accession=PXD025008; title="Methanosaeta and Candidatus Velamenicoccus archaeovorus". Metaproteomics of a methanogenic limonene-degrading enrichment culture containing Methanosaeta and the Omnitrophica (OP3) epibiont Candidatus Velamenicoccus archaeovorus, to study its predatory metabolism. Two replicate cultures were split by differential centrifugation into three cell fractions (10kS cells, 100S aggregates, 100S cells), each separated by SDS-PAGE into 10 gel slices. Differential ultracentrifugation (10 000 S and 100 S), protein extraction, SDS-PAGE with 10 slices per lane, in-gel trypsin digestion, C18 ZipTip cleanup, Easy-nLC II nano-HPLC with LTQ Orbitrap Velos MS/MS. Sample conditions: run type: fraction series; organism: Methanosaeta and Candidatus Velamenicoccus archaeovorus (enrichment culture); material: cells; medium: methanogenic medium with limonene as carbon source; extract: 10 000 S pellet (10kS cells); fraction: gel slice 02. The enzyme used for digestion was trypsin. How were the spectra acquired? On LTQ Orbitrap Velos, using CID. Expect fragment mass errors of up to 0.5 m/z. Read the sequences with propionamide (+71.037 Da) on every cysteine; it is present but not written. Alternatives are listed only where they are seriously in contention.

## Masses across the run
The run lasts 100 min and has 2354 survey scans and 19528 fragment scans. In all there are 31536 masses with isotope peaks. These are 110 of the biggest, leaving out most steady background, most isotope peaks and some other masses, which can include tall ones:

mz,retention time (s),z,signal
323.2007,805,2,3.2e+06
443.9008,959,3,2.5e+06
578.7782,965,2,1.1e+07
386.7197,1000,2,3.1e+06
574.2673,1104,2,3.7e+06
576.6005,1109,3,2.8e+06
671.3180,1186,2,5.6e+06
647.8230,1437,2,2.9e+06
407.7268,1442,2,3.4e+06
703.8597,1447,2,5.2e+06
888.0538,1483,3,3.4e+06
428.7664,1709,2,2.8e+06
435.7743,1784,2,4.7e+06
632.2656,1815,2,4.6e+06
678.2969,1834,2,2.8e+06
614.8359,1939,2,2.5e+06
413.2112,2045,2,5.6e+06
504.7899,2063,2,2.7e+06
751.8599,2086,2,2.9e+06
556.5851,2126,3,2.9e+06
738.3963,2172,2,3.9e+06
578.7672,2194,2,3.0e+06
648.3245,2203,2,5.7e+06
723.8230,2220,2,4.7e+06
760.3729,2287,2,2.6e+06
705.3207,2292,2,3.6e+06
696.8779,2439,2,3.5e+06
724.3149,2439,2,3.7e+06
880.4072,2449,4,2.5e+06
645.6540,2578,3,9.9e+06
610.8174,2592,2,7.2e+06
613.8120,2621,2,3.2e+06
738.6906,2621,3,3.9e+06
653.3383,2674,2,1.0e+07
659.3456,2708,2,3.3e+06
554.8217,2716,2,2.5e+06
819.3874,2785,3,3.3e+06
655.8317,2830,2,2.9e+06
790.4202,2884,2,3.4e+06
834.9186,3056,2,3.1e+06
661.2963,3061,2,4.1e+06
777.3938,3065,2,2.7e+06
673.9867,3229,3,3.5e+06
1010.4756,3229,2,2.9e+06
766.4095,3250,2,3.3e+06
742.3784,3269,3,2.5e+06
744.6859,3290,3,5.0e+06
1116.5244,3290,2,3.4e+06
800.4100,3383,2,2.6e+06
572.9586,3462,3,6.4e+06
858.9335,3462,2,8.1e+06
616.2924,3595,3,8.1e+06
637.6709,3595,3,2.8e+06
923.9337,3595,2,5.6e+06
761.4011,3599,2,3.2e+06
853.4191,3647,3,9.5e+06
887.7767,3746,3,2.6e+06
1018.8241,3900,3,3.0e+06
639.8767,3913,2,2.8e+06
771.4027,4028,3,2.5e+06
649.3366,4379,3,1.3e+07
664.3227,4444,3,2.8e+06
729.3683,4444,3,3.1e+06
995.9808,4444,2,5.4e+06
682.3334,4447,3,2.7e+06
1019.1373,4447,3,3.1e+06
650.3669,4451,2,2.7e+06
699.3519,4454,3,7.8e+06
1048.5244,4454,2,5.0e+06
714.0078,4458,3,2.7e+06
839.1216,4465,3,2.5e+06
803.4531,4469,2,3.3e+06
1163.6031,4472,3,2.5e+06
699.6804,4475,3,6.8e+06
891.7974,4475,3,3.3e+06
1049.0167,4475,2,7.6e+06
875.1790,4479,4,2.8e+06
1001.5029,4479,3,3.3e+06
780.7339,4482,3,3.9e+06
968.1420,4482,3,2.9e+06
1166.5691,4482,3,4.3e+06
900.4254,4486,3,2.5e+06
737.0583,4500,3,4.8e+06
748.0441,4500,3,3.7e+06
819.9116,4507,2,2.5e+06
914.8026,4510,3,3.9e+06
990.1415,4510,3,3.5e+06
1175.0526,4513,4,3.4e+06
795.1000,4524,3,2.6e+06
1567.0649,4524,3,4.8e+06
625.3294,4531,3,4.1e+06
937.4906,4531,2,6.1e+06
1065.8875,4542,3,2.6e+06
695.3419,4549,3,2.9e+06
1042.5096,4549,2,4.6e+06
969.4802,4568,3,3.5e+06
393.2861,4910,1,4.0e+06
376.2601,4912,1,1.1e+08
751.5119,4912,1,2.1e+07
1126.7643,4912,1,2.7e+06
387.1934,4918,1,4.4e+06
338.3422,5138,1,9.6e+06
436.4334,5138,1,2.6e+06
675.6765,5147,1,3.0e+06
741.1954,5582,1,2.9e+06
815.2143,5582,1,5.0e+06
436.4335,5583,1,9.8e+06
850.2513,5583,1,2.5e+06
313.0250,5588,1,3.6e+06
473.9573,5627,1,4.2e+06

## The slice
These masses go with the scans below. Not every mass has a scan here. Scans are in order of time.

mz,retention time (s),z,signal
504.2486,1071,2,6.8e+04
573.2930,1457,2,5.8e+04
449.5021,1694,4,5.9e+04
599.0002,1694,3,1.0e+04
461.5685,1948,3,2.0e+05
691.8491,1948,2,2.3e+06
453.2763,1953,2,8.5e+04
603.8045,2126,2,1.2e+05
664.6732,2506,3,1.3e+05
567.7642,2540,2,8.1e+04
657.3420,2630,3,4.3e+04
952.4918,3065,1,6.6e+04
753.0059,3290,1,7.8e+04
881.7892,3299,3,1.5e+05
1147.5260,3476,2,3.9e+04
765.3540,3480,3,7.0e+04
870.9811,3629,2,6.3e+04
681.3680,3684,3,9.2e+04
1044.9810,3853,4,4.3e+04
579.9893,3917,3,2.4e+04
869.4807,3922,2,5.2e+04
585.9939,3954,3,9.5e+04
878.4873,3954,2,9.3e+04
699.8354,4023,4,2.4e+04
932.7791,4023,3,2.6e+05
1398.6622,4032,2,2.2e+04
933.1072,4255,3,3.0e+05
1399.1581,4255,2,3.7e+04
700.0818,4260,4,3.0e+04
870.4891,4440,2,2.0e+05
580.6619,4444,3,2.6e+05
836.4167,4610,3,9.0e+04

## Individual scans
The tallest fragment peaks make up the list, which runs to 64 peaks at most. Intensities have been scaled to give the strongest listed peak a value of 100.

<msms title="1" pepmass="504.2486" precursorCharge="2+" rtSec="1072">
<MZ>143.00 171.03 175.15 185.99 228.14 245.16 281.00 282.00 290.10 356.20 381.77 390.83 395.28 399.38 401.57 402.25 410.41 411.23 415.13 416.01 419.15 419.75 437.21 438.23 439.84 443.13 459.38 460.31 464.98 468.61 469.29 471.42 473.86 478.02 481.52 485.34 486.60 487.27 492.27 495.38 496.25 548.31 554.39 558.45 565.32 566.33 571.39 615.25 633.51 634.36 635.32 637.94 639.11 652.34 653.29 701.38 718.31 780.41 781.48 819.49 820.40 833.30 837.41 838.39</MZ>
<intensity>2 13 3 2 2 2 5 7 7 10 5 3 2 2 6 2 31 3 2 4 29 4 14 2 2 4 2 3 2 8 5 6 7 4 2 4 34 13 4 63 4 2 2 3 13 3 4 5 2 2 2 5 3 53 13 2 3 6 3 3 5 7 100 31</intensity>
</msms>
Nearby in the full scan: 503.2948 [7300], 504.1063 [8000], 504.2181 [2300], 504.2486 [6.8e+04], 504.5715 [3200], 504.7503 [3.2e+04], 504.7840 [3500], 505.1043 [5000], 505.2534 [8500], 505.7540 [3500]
Ion assignments: 171.03 = b(2), 175.15 = y(1), 228.14 = b(3), 290.10 = y(2), 356.20 = b(4), 410.41 = y(7)-H2O++, 419.15 = y(7)++ or y(3)-H2O, 437.21 = y(3), 438.23 = y(3) isotope, 443.13 = b(5), 495.38 = p-H2O++, 565.32 = y(4), 566.33 = y(4) isotope, 571.39 = b(6), 634.36 = y(5)-H2O, 635.32 = y(5)-NH3, 652.34 = y(5), 653.29 = y(5) isotope, 701.38 = b(7)-NH3, 718.31 = b(7), 780.41 = y(6), 781.48 = y(6) isotope, 820.40 = y(7)-NH3, 833.30 = b(8), 837.41 = y(7), 838.39 = y(7) isotope
ID: AVGQSQFDR (99%)

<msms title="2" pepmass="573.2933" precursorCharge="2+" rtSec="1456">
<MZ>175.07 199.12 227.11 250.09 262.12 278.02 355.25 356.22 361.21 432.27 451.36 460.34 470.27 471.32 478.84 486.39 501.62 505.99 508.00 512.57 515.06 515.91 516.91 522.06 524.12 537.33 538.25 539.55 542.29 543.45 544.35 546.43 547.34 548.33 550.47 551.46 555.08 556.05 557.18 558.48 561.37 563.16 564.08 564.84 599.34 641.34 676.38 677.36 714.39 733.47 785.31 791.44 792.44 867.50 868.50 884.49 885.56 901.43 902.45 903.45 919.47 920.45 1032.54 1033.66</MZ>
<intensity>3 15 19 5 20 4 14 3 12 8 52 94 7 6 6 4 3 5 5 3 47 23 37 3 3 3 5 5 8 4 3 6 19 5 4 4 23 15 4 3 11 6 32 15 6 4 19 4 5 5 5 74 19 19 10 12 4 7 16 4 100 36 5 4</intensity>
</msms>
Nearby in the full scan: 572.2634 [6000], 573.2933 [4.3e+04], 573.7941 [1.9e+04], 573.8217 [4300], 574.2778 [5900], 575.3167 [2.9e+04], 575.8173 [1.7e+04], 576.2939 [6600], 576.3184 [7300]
Ion assignments: 175.07 = y(1), 199.12 = a(2), 227.11 = b(2), 262.12 = y(2), 355.25 = b(3), 356.22 = b(3) isotope, 361.21 = y(3), 432.27 = y(4), 451.36 = y(8)-H2O++, 460.34 = y(8)++, 470.27 = b(4), 516.91 = y(9)++, 547.34 = y(5), 548.33 = y(5) isotope, 564.08 = p-H2O++, 599.34 = b(5), 676.38 = y(6), 677.36 = y(6) isotope, 714.39 = b(6), 785.31 = b(7), 791.44 = y(7), 792.44 = y(7) isotope, 867.50 = b(8)-NH3, 868.50 = b(8)-NH3 isotope, 884.49 = b(8), 885.56 = b(8) isotope, 901.43 = y(8)-H2O, 902.45 = y(8)-NH3, 903.45 = y(8)-NH3 isotope, 919.47 = y(8), 920.45 = y(8) isotope, 1032.54 = y(9), 1033.66 = y(9) isotope
ID: ILQDEDAVSR (99%)

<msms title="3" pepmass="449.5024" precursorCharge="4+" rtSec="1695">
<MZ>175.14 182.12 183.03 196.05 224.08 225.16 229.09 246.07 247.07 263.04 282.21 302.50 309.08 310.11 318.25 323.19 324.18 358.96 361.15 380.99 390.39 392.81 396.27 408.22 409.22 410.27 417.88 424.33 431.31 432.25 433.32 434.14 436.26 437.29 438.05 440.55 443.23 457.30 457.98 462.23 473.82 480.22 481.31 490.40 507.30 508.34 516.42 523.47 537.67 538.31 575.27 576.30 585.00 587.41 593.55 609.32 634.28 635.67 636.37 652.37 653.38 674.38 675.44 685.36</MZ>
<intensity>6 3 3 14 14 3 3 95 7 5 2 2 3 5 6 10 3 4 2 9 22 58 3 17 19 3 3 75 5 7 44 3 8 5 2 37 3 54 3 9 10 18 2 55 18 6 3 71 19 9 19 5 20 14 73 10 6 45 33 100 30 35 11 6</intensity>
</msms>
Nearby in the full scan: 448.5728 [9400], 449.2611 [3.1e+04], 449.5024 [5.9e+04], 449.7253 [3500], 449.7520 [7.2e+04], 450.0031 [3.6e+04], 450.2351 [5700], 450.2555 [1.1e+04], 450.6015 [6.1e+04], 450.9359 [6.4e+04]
Ion assignments: 175.14 = y(1), 246.07 = y(2), 408.22 = b(4)-H2O, 409.22 = y(3), 410.27 = y(3) isotope, 424.33 = y(11)+++, 462.23 = y(4)-H2O, 473.82 = y(8)++, 480.22 = y(4), 481.31 = y(4) isotope, 490.40 = y(13)+++, 507.30 = b(5)-H2O, 523.47 = y(14)+++, 537.67 = y(9)++, 585.00 = b(11)-H2O++, 587.41 = y(10)++, 609.32 = y(5), 635.67 = y(11)++
ID: QVVVVPVKAEHEAYAR (99%)

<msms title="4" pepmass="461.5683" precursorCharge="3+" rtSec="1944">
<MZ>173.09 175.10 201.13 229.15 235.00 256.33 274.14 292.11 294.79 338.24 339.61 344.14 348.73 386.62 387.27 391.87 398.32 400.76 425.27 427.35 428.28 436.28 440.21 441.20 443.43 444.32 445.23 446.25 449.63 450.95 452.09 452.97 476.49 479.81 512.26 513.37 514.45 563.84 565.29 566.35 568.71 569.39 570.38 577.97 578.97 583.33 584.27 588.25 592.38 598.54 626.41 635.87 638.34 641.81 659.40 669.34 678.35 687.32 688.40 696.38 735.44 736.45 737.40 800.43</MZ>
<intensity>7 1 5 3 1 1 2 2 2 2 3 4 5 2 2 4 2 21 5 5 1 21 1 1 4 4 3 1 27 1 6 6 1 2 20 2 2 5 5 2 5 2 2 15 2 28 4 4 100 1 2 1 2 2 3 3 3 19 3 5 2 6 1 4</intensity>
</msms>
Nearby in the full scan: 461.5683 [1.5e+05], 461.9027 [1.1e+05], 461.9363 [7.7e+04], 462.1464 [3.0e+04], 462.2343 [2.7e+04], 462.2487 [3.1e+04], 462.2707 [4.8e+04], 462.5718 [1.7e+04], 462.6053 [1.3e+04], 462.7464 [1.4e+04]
Ion assignments: 201.13 = a(2), 229.15 = b(2), 338.24 = y(2), 344.14 = b(7)++, 348.73 = y(6)++, 398.32 = y(7)++, 400.76 = b(8)++, 425.27 = y(3), 436.28 = b(9)++, 512.26 = y(4), 513.37 = y(4) isotope, 565.29 = y(5)-H2O, 577.97 = y(11)++, 583.33 = y(5), 584.27 = y(5) isotope, 588.25 = b(6), 669.34 = b(7)-H2O, 678.35 = y(6)-H2O, 687.32 = b(7), 688.40 = b(7) isotope, 696.38 = y(6), 800.43 = b(8)
ID: LDSSGQVIASSYR (99%)

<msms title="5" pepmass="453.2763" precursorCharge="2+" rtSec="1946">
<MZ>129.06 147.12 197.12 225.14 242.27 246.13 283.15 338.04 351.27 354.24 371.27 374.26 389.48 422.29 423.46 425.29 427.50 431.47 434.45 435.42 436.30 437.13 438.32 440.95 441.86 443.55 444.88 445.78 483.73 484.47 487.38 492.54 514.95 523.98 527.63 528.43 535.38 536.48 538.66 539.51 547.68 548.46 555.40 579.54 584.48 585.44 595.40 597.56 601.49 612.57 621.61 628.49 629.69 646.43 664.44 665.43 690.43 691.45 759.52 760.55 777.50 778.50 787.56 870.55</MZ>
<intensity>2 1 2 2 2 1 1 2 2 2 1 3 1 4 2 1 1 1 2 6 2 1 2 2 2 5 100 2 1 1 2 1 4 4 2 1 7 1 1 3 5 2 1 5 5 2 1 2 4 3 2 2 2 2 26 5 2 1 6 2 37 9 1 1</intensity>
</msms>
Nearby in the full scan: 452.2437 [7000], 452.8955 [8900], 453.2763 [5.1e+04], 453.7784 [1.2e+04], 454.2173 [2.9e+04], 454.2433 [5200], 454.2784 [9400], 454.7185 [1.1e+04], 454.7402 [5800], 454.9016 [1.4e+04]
Ion assignments: 351.27 = y(3), 354.24 = b(3)-NH3, 422.29 = y(4), 535.38 = y(5), 536.48 = y(5) isotope, 584.48 = a(6), 612.57 = b(6), 664.44 = y(6), 665.43 = y(6) isotope, 777.50 = y(7), 778.50 = y(7) isotope
ID: KLEIAGFK (99%)

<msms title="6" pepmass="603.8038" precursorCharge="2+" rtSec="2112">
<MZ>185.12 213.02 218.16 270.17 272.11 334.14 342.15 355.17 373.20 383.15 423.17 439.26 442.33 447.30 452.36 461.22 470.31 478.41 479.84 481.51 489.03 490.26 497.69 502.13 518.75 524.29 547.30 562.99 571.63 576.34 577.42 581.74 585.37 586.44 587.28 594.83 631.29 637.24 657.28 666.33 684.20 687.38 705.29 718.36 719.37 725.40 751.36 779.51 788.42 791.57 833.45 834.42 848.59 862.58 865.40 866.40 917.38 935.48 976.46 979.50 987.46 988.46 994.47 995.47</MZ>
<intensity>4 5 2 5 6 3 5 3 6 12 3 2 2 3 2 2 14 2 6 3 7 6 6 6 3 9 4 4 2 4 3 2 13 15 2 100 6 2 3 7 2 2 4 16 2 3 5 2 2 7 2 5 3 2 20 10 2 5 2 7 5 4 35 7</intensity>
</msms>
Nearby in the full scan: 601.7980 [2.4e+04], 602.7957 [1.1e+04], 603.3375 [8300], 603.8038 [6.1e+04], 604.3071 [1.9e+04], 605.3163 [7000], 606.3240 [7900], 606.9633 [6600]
Ion assignments: 185.12 = a(2), 272.11 = y(2), 342.15 = b(3), 355.17 = y(3)-H2O, 373.20 = y(3), 461.22 = a(4), 497.69 = y(8)++, 502.13 = y(4), 547.30 = y(9)++, 576.34 = b(5), 594.83 = p-H2O++, 631.29 = y(5), 705.29 = b(6), 718.36 = y(6), 719.37 = y(6) isotope, 834.42 = b(7), 865.40 = y(7), 866.40 = y(7) isotope, 917.38 = b(8)-H2O, 935.48 = b(8), 976.46 = y(8)-H2O, 994.47 = y(8), 995.47 = y(8) isotope
ID: LVEFSEETPR (99%)

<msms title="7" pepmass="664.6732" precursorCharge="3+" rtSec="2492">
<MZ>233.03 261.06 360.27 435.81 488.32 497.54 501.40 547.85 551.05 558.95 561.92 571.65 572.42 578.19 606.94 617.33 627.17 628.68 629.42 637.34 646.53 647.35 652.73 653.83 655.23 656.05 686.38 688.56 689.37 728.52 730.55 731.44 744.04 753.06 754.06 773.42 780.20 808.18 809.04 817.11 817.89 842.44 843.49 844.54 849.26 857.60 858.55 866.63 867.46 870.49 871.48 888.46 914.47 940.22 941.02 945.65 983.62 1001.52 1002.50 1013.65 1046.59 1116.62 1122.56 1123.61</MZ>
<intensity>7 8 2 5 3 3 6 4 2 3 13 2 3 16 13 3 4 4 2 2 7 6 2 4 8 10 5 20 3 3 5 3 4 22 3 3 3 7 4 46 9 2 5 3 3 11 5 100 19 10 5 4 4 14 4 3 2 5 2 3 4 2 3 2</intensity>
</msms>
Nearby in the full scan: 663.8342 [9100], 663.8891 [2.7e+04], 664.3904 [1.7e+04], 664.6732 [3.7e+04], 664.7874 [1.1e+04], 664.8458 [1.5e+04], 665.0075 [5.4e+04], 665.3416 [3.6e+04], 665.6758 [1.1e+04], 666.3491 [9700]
Ion assignments: 261.06 = b(2), 360.27 = b(3), 435.81 = y(8)++, 488.32 = b(4), 561.92 = b(9)++, 578.19 = y(10)++ or y(15)+++, 606.94 = y(11)++, 617.33 = b(5), 653.83 = b(11)++, 686.38 = y(6), 688.56 = y(12)++, 753.06 = y(13)++, 773.42 = y(7), 817.11 = y(14)++, 857.60 = y(15)-H2O++, 866.63 = y(15)++, 870.49 = y(8), 871.48 = y(8) isotope, 940.22 = y(16)++, 1122.56 = b(9), 1123.61 = b(9) isotope
ID: IFVQEYGREPSPEEIAK (99%)

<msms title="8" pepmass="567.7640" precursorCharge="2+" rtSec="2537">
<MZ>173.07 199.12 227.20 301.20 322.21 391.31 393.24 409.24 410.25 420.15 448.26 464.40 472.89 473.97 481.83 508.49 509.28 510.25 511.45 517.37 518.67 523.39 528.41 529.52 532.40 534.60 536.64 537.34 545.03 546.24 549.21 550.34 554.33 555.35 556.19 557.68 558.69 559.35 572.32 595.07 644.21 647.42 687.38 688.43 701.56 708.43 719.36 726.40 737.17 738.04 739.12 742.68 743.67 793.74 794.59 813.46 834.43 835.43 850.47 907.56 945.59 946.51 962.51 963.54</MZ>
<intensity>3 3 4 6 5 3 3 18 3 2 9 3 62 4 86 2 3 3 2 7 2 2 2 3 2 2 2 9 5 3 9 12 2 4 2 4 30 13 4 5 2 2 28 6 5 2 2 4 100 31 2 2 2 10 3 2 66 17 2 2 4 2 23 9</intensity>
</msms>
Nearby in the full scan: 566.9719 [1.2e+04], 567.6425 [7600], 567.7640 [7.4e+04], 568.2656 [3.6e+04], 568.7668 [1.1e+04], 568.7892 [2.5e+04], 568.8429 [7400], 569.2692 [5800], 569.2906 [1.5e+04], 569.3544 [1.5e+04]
Ion assignments: 173.07 = b(2), 301.20 = b(3), 322.21 = y(2), 391.31 = y(3)-H2O, 409.24 = y(3), 410.25 = y(3) isotope, 448.26 = b(4), 472.89 = y(7)-H2O++, 481.83 = y(7)++, 517.37 = y(8)++, 554.33 = y(4)-H2O, 555.35 = y(4)-NH3, 556.19 = y(4)-NH3 isotope, 558.69 = p-H2O++, 572.32 = y(4), 687.38 = y(5), 688.43 = y(5) isotope, 708.43 = b(6)-H2O, 726.40 = b(6), 813.46 = b(7), 834.43 = y(6), 835.43 = y(6) isotope, 962.51 = y(7), 963.54 = y(7) isotope
ID: TAQFDYSFR (99%)

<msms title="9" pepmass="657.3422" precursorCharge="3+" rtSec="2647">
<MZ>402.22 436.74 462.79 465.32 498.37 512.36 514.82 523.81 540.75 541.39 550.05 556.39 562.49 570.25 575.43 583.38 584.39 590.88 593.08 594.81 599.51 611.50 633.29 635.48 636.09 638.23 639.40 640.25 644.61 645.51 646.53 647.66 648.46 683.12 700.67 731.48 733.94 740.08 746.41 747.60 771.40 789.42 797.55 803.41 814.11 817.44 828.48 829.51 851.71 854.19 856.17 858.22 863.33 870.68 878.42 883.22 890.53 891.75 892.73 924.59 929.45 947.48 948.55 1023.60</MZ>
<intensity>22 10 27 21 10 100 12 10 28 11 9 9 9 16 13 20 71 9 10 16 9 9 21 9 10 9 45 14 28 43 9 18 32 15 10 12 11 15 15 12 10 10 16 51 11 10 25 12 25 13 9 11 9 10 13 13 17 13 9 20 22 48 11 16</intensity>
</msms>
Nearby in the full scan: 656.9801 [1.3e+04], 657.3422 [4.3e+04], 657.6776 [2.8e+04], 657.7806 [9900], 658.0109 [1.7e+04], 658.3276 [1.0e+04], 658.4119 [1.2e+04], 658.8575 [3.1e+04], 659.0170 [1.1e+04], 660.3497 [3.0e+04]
Ion assignments: 462.79 = b(7)++, 512.36 = b(8)++, 523.81 = y(10)++, 540.75 = b(9)++, 584.39 = b(10)++, 803.41 = y(7), 890.53 = y(8), 924.59 = b(7), 929.45 = y(16)++ or y(9)-H2O, 947.48 = y(9), 948.55 = y(9) isotope, 1023.60 = b(8)
ID: LHHIYFLVGSPTETEAR (99%)

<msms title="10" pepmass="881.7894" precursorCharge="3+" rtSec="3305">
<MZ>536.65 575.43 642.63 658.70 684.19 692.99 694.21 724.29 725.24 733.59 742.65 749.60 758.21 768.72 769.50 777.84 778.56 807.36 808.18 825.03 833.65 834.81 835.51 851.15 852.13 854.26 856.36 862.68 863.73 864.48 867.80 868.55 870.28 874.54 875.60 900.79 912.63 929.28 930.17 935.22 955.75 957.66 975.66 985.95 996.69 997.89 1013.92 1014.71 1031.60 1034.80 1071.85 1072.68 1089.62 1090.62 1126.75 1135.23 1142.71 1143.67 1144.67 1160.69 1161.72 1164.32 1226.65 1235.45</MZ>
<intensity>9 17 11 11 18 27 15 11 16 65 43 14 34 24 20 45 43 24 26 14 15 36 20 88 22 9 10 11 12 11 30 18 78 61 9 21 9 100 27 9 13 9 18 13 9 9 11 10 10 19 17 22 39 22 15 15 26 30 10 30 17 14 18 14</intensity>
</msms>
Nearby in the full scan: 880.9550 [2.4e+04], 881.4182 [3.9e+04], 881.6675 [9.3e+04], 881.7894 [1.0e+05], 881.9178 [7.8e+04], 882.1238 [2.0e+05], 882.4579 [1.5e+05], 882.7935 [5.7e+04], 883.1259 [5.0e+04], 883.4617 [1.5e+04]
Ion assignments: 575.43 = y(5), 642.63 = b(11)++, 692.99 = b(12)++, 733.59 = b(13)-H2O++, 742.65 = b(13)++, 777.84 = b(14)++, 833.65 = b(8), 834.81 = b(15)++, 874.54 = y(8), 875.60 = y(8) isotope, 975.66 = y(9), 996.69 = b(9), 1089.62 = y(10), 1090.62 = y(10) isotope, 1135.23 = b(21)++, 1143.67 = y(11)-NH3, 1144.67 = y(11)-NH3 isotope, 1160.69 = y(11), 1161.72 = y(11) isotope, 1235.45 = b(23)++
ID: NRPPSPAIYTWTVANTPSDTVSLR (99%)

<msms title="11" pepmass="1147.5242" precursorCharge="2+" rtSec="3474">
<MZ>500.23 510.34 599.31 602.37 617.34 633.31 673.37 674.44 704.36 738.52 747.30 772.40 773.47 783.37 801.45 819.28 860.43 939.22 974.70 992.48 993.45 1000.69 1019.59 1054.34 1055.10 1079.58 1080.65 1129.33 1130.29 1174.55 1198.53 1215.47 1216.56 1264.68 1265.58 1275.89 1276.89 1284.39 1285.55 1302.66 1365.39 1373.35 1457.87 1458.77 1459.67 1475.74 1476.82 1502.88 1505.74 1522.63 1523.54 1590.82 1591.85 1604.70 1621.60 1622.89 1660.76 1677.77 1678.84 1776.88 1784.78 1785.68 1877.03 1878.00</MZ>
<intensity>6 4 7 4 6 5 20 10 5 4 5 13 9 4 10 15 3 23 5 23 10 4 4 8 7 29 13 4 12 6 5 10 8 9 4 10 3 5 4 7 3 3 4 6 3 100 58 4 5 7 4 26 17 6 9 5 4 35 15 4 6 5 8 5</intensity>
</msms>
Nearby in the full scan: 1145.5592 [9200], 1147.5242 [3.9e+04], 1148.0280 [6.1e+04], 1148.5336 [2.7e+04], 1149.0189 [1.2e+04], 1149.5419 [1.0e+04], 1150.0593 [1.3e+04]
Ion assignments: 500.23 = b(5)-H2O, 510.34 = y(4), 599.31 = b(6)-H2O, 617.34 = b(6), 673.37 = y(5), 674.44 = y(5) isotope, 704.36 = b(7), 738.52 = y(13)++, 772.40 = y(6), 801.45 = b(8)-H2O, 819.28 = b(8), 992.48 = y(8), 993.45 = y(8) isotope, 1054.34 = y(19)++, 1079.58 = y(9), 1080.65 = y(9) isotope, 1198.53 = b(12)-NH3, 1215.47 = b(12), 1216.56 = b(12) isotope, 1264.68 = y(11), 1265.58 = y(11) isotope, 1302.66 = b(13), 1458.77 = y(13)-NH3, 1459.67 = y(13)-NH3 isotope, 1475.74 = y(13), 1476.82 = y(13) isotope, 1505.74 = b(15)-NH3, 1522.63 = b(15), 1523.54 = b(15) isotope, 1590.82 = y(14), 1591.85 = y(14) isotope, 1604.70 = b(16)-NH3, 1621.60 = b(16), 1660.76 = y(15)-NH3, 1677.77 = y(15), 1678.84 = y(15) isotope, 1776.88 = y(16), 1784.78 = b(17), 1785.68 = b(17) isotope
ID: SVTDDVSDPNNASGYVYSYIK (99%)

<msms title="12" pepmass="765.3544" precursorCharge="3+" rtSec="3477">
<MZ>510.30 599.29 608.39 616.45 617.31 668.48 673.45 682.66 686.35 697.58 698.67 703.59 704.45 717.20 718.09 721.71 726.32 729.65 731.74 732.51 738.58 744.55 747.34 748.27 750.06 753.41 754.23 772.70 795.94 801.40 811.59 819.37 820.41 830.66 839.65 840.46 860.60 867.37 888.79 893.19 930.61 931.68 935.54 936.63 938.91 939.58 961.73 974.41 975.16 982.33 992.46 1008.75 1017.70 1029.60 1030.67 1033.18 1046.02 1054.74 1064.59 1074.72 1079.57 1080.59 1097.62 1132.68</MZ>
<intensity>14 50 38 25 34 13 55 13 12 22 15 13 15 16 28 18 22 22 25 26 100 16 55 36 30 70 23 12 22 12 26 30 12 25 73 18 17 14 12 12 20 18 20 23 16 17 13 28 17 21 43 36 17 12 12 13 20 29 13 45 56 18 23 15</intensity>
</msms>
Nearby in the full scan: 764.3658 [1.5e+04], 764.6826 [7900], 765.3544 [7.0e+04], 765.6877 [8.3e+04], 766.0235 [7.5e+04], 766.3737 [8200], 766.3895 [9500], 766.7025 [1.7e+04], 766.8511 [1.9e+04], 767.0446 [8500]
The same neutral mass as scan 11, in a different charge state and at about the same time. Recurring here: scan 11's b(6), b(8), y(4), y(5), y(8), y(9), y(13)++ and y(19)++.
Ion assignments: 510.30 = y(4), 599.29 = b(6)-H2O or b(12)-H2O++, 608.39 = b(12)++, 617.31 = b(6), 673.45 = y(5), 686.35 = b(7)-H2O, 738.58 = y(13)++, 795.94 = y(14)++, 801.40 = b(8)-H2O, 811.59 = b(16)++, 819.37 = b(8), 820.41 = b(8) isotope, 839.65 = y(15)++, 893.19 = b(17)++, 935.54 = y(7), 936.63 = b(18)++, 992.46 = y(8), 1054.74 = y(19)++, 1074.72 = b(20)++, 1079.57 = y(9), 1080.59 = y(9) isotope
ID: SVTDDVSDPNNASGYVYSYIK (99%)

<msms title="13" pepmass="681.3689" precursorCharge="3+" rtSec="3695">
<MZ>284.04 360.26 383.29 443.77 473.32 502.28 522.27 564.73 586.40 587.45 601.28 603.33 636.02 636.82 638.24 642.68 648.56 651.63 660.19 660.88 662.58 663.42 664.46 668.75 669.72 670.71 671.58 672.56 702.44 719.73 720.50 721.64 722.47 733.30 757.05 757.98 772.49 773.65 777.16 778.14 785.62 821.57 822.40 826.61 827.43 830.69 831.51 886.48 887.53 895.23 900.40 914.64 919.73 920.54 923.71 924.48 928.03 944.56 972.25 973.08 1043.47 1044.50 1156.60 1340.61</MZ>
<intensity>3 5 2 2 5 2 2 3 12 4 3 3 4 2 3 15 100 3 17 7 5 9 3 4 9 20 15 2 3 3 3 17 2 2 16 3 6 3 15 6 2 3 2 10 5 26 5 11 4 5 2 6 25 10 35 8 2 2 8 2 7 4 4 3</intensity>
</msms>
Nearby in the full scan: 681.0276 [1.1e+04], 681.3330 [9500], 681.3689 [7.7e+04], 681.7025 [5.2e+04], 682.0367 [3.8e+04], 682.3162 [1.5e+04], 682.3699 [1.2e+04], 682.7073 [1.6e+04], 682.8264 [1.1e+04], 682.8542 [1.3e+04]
Ion assignments: 360.26 = y(3), 383.29 = b(4), 443.77 = y(8)++, 473.32 = y(4), 502.28 = a(5), 522.27 = b(10)++, 586.40 = y(5), 587.45 = y(5) isotope, 601.28 = b(6), 642.68 = y(18)-H2O+++ or y(18)-NH3+++, 648.56 = y(18)+++, 702.44 = b(7), 721.64 = y(13)++, 757.05 = y(14)++, 772.49 = y(7), 773.65 = y(7) isotope, 830.69 = y(15)++, 886.48 = y(8), 887.53 = y(8) isotope, 923.71 = y(17)++, 972.25 = y(18)++, 1043.47 = b(10), 1044.50 = b(10) isotope, 1156.60 = b(11)
ID: VPGEFATPDEINSVILGKR (99%)

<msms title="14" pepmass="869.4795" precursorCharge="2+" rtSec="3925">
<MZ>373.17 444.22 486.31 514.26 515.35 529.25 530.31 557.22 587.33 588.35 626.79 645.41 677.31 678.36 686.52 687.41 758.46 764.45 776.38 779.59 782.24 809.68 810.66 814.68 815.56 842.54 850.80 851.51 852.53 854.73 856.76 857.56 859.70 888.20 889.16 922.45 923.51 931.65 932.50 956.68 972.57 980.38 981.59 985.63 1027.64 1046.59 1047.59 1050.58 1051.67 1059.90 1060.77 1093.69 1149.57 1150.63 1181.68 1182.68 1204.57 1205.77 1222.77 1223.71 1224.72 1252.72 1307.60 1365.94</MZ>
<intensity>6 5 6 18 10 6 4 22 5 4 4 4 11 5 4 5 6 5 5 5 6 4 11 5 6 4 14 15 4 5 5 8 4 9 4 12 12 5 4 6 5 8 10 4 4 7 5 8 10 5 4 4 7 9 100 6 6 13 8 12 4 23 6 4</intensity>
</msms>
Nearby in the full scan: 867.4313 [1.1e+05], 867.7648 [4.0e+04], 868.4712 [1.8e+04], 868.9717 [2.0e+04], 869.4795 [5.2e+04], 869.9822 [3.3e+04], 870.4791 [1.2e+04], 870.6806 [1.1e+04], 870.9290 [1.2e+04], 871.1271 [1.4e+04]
Ion assignments: 373.17 = b(3), 486.31 = b(4), 514.26 = y(10)++, 529.25 = a(5), 530.31 = y(5), 557.22 = b(5), 645.41 = y(6), 758.46 = y(7), 764.45 = b(8)-H2O, 782.24 = b(8), 857.56 = y(8), 956.68 = y(9), 980.38 = b(10), 1027.64 = y(10), 1093.69 = b(11), 1181.68 = y(12), 1182.68 = y(12) isotope, 1252.72 = y(13), 1307.60 = b(13), 1365.94 = y(14)
ID: GEWIAPGAVVIDVGINK (99%)

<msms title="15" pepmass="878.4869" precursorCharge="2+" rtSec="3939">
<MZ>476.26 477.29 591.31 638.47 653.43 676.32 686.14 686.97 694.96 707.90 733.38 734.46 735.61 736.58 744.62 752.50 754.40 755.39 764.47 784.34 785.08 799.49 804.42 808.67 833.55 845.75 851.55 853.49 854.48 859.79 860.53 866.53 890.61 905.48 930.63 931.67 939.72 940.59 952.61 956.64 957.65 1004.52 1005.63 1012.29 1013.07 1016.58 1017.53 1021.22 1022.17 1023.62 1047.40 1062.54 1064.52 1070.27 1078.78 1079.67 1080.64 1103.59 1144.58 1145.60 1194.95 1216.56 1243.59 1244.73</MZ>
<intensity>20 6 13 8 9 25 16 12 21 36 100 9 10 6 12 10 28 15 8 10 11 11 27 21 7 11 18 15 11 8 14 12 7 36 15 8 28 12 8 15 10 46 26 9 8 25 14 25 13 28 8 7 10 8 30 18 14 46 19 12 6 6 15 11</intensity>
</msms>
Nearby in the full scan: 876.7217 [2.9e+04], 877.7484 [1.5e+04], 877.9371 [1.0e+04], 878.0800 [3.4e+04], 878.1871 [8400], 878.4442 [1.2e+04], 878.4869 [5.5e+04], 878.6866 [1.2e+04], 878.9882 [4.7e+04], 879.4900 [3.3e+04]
Ion assignments: 653.43 = b(6), 676.32 = y(6), 707.90 = y(14)++, 733.38 = y(7), 752.50 = b(7), 764.47 = y(15)++, 804.42 = y(8), 833.55 = b(8)-H2O, 851.55 = b(8), 905.48 = y(9), 952.61 = b(9), 1004.52 = y(10), 1023.62 = b(10), 1062.54 = b(11)-H2O, 1103.59 = y(11), 1216.56 = y(12)
ID: LDIPTIVVTAGPM[Oxidation]LSGR (99%)

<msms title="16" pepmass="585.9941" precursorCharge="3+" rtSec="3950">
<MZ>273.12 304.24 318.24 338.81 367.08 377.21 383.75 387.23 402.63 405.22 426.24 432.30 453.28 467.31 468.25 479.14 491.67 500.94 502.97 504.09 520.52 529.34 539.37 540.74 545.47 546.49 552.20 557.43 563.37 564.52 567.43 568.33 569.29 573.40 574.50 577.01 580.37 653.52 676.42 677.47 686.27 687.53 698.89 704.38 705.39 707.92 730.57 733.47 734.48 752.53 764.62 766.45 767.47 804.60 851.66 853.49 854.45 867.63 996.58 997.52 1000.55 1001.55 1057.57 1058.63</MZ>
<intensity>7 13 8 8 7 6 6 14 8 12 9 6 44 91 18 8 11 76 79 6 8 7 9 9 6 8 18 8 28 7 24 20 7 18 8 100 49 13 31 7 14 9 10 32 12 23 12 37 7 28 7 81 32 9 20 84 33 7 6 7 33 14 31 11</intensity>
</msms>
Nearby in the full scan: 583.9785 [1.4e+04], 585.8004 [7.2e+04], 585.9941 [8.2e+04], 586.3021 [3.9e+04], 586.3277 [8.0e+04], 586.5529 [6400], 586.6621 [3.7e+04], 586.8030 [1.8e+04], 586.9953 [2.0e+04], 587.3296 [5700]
The same neutral mass as scan 15, in a different charge state and at about the same time. Recurring here: scan 15's b(6), b(7), b(8), y(6), y(7), y(8), y(14)++ and y(15)++.
Ion assignments: 338.81 = y(6)++, 402.63 = y(8)++, 426.24 = b(8)++, 432.30 = y(4), 453.28 = y(9)++, 502.97 = y(10)++, 540.74 = b(11)++, 552.20 = y(11)++, 653.52 = b(6), 676.42 = y(6), 677.47 = y(6) isotope, 707.92 = y(14)++, 733.47 = y(7), 752.53 = b(7), 764.62 = y(15)++, 804.60 = y(8), 851.66 = b(8)
ID: LDIPTIVVTAGPM[Oxidation]LSGR (98%)

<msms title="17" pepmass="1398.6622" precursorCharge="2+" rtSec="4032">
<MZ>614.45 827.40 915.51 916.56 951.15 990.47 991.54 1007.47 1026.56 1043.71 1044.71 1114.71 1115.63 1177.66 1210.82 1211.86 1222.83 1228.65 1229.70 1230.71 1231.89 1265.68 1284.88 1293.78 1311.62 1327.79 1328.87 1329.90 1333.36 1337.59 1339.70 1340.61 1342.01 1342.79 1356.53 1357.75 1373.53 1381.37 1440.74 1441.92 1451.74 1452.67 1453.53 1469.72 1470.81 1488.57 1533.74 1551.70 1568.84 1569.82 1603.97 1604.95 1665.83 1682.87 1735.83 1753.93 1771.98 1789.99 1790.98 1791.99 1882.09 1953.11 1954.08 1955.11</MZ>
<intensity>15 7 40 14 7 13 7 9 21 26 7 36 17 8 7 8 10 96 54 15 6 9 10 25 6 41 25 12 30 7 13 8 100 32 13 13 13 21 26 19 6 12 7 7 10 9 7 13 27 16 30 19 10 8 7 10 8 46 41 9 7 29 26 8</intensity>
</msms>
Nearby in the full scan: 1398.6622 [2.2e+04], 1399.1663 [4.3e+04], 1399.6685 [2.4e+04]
Ion assignments: 614.45 = y(6), 827.40 = b(9)-NH3, 915.51 = y(9), 916.56 = y(9) isotope, 990.47 = b(10)-NH3, 991.54 = b(10)-NH3 isotope, 1007.47 = b(10), 1026.56 = y(10)-NH3, 1043.71 = y(10), 1044.71 = y(10) isotope, 1114.71 = y(11), 1115.63 = y(11) isotope, 1210.82 = y(12)-H2O, 1228.65 = y(12), 1229.70 = y(12) isotope, 1327.79 = y(13), 1328.87 = y(13) isotope, 1339.70 = b(13)-NH3, 1340.61 = b(13)-NH3 isotope, 1342.01 = y(26)++, 1356.53 = b(13), 1440.74 = y(14), 1441.92 = y(14) isotope, 1451.74 = b(14)-H2O, 1452.67 = b(14)-NH3, 1453.53 = b(14)-NH3 isotope, 1469.72 = b(14), 1551.70 = b(15)-NH3, 1568.84 = b(15), 1569.82 = b(15) isotope, 1603.97 = y(15), 1604.95 = y(15) isotope, 1665.83 = b(16)-NH3, 1682.87 = b(16), 1735.83 = b(17)-H2O, 1753.93 = b(17), 1771.98 = y(17)-H2O, 1789.99 = y(17), 1790.98 = y(17) isotope, 1882.09 = b(18), 1953.11 = y(18), 1954.08 = y(18) isotope
ID: NPGNGDAAFYGEYLVNAQGEDVVAGIR (90%)

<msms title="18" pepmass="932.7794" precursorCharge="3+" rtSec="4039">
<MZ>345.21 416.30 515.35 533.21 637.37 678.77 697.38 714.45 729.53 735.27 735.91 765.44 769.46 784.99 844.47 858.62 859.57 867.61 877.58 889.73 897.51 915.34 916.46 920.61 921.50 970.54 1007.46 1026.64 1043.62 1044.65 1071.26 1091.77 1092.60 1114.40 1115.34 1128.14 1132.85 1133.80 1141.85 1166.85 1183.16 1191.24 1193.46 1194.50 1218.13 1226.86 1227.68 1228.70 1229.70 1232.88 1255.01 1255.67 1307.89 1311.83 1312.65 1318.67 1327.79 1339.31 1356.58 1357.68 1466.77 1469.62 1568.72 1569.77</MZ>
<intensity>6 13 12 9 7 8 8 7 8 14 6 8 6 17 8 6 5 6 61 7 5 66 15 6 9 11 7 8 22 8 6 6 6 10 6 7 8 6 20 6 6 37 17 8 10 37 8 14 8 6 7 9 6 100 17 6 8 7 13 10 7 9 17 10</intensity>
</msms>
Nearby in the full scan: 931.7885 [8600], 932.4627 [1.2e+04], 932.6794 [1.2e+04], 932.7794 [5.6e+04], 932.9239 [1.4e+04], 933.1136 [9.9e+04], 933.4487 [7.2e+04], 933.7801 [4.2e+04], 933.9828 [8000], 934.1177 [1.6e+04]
Same neutral mass as scan 17, at another charge and at about the same time. Recurring here: scan 17's b(10), b(13), b(14), b(15), y(9), y(10), y(12) and y(13).
Ion assignments: 345.21 = y(3), 416.30 = y(4), 515.35 = y(5), 678.77 = b(13)++, 697.38 = b(8), 729.53 = y(7), 735.27 = b(14)++, 784.99 = b(15)++, 844.47 = b(9), 877.58 = b(17)++, 897.51 = y(9)-H2O, 915.34 = y(9), 916.46 = y(9) isotope, 1007.46 = b(10), 1026.64 = y(10)-NH3, 1043.62 = y(10), 1044.65 = y(10) isotope, 1141.85 = b(22)++, 1191.24 = b(23)++, 1193.46 = b(12), 1194.50 = b(12) isotope, 1226.86 = b(24)++, 1228.70 = y(12), 1229.70 = y(12) isotope, 1255.01 = b(25)++, 1311.83 = b(26)++, 1327.79 = y(13), 1356.58 = b(13), 1357.68 = b(13) isotope, 1469.62 = b(14), 1568.72 = b(15), 1569.77 = b(15) isotope
ID: NPGNGDAAFYGEYLVNAQGEDVVAGIR (99%)

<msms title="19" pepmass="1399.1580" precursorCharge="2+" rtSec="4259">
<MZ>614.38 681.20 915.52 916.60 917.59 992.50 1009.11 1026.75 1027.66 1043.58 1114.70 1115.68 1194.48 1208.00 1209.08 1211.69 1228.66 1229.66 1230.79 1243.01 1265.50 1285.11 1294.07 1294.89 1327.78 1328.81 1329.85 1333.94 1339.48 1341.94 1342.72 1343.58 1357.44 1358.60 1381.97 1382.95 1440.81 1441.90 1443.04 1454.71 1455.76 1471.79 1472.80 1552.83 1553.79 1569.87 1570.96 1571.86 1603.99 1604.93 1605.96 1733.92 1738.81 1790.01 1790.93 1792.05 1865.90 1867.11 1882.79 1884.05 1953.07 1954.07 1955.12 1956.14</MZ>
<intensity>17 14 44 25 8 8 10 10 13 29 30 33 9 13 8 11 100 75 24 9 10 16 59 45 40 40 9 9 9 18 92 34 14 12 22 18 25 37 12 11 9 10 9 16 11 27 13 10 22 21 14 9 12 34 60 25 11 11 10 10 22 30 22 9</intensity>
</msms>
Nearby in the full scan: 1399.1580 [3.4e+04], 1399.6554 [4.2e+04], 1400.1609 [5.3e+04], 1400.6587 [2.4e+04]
Compared with scan 18, this peptide measures about 0.99 Da heavier. Recurring here: scan 18's y(9), y(10), y(12) and y(13).
Ion assignments: 614.38 = y(6), 915.52 = y(9), 916.60 = y(9) isotope, 1043.58 = y(10), 1114.70 = y(11), 1194.48 = b(12), 1211.69 = y(12)-NH3, 1228.66 = y(12), 1229.66 = y(12) isotope, 1294.07 = y(25)++, 1327.78 = y(13), 1328.81 = y(13) isotope, 1440.81 = y(14), 1552.83 = b(15)-NH3, 1553.79 = b(15)-NH3 isotope, 1569.87 = b(15), 1570.96 = b(15) isotope, 1603.99 = y(15), 1604.93 = y(15) isotope, 1790.01 = y(17), 1865.90 = b(18)-NH3, 1882.79 = b(18), 1953.07 = y(18), 1954.07 = y(18) isotope
ID: NPGN[Deamidated]GDAAFYGEYLVNAQGEDVVAGIR (90%)

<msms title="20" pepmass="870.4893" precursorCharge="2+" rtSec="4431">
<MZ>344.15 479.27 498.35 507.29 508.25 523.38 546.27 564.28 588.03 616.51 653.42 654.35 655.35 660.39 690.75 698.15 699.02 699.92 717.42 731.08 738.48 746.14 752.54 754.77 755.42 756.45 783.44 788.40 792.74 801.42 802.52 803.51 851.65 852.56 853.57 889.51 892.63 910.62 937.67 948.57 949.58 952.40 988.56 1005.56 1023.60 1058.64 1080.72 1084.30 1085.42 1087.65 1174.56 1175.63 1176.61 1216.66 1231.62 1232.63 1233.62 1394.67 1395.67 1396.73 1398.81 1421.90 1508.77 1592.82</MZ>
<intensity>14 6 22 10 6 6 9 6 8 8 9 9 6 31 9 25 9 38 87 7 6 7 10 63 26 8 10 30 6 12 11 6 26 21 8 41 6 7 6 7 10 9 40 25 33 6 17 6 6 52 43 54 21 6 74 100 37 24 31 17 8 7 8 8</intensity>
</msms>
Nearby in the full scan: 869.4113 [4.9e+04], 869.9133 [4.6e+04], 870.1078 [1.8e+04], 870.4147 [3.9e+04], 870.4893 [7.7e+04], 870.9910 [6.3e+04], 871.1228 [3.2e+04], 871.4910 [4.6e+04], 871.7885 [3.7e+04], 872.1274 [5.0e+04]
Compared with scan 15, the neutral mass is about 16.00 Da lighter. The peaks in common include scan 15's b(6), b(7), b(8) and b(10). Shifted by that mass: scan 15's y(6) to 660.39, y(7) to 717.42, y(8) to 788.40, y(9) to 889.51, y(10) to 988.56.
Ion assignments: 523.38 = b(5)-NH3, 546.27 = y(5)-NH3, 653.42 = b(6), 660.39 = y(6), 699.92 = y(14)++, 717.42 = y(7), 752.54 = b(7), 788.40 = y(8), 851.65 = b(8), 889.51 = y(9), 988.56 = y(10), 1005.56 = b(10)-H2O, 1023.60 = b(10), 1080.72 = b(11), 1087.65 = y(11), 1398.81 = y(14), 1421.90 = b(14), 1508.77 = b(15)
ID: LDIPTIVVTAGPMLSGR (99%)

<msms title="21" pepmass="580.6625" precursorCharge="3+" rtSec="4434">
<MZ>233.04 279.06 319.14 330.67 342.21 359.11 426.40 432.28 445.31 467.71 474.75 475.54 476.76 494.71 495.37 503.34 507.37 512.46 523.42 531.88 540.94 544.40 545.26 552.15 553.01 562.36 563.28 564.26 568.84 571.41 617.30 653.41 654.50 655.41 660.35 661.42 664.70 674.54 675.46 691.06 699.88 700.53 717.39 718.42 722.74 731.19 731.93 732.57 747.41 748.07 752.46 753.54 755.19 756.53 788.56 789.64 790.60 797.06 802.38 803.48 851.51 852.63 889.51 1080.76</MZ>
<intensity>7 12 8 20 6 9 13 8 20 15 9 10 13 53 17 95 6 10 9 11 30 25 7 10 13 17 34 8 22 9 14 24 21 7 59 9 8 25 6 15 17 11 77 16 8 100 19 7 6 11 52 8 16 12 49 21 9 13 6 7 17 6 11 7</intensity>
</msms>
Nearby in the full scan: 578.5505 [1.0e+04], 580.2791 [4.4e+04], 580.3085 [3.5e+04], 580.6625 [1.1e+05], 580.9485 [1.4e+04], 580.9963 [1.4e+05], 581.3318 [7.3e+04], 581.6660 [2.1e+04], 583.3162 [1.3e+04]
The same neutral mass as scan 20, in a different charge state and at about the same time. The peaks in common include scan 20's b(7), b(8), b(11), y(6), y(7), y(8), y(9) and y(14)++.
Ion assignments: 319.14 = y(3), 330.67 = y(6)++, 342.21 = b(3), 426.40 = b(8)++, 432.28 = y(4), 445.31 = y(9)++, 476.76 = b(9)++, 494.71 = y(10)++, 503.34 = b(10)-H2O++, 512.46 = b(10)++, 531.88 = b(11)-H2O++, 540.94 = b(11)++, 544.40 = y(11)++, 563.28 = y(5), 564.26 = y(5) isotope, 653.41 = b(6), 660.35 = y(6), 661.42 = y(6) isotope, 691.06 = y(14)-H2O++, 699.88 = y(14)++, 717.39 = y(7), 718.42 = y(7) isotope, 747.41 = y(15)-H2O++, 752.46 = b(7), 753.54 = b(7) isotope, 755.19 = b(15)++, 756.53 = y(15)++, 788.56 = y(8), 789.64 = y(8) isotope, 851.51 = b(8), 852.63 = b(8) isotope, 889.51 = y(9), 1080.76 = b(11)
ID: LDIPTIVVTAGPMLSGR (99%)

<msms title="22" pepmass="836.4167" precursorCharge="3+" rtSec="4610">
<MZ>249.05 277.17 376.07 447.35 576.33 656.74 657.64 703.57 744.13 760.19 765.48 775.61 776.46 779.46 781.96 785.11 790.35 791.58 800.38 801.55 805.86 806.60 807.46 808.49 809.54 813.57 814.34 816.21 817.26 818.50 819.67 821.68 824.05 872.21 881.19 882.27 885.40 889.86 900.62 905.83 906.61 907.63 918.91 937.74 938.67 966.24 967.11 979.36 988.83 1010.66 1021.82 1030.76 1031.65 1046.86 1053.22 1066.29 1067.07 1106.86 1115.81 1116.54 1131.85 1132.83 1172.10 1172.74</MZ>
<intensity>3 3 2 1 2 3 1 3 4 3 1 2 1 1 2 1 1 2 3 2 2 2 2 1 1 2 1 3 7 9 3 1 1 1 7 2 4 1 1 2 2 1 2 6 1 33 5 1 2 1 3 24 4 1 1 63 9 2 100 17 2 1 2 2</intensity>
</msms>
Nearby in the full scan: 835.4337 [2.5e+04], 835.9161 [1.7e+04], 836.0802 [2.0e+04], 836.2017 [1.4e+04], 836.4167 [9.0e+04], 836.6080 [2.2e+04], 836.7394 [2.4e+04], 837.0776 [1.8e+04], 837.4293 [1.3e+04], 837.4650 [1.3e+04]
Ion assignments: 277.17 = b(2), 376.07 = b(3), 703.57 = y(11)++, 744.13 = y(19)+++, 760.19 = y(12)++, 881.19 = y(14)++, 937.74 = y(15)++, 966.24 = y(16)++, 1030.76 = y(17)++, 1066.29 = y(18)++, 1115.81 = y(19)++
ID: YLVAEGLELIYDAEHFFDAYK at M+1 (90%)

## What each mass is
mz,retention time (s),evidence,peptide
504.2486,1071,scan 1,AVGQSQFDR
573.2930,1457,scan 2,ILQDEDAVSR
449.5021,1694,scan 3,QVVVVPVKAEHEAYAR
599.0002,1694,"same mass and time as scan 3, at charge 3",QVVVVPVKAEHEAYAR
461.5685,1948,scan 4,LDSSGQVIASSYR
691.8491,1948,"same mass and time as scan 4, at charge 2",LDSSGQVIASSYR
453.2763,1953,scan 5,KLEIAGFK
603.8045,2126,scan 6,LVEFSEETPR
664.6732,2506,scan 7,IFVQEYGREPSPEEIAK
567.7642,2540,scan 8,TAQFDYSFR
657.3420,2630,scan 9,LHHIYFLVGSPTETEAR
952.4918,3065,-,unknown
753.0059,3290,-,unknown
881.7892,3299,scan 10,NRPPSPAIYTWTVANTPSDTVSLR
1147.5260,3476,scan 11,SVTDDVSDPNNASGYVYSYIK
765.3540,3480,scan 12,SVTDDVSDPNNASGYVYSYIK
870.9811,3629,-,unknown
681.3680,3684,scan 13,VPGEFATPDEINSVILGKR
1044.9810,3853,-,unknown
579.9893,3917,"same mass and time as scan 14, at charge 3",GEWIAPGAVVIDVGINK
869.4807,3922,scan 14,GEWIAPGAVVIDVGINK
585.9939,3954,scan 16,LDIPTIVVTAGPM[Oxidation]LSGR
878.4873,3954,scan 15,LDIPTIVVTAGPM[Oxidation]LSGR
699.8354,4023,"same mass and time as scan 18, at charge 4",NPGNGDAAFYGEYLVNAQGEDVVAGIR
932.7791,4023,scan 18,NPGNGDAAFYGEYLVNAQGEDVVAGIR
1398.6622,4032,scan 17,NPGNGDAAFYGEYLVNAQGEDVVAGIR
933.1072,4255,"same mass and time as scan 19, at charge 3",NPGN[Deamidated]GDAAFYGEYLVNAQGEDVVAGIR
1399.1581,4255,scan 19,NPGN[Deamidated]GDAAFYGEYLVNAQGEDVVAGIR
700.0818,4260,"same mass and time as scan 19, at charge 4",NPGN[Deamidated]GDAAFYGEYLVNAQGEDVVAGIR
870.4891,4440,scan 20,LDIPTIVVTAGPMLSGR
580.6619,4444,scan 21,LDIPTIVVTAGPMLSGR
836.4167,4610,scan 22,YLVAEGLELIYDAEHFFDAYK at M+1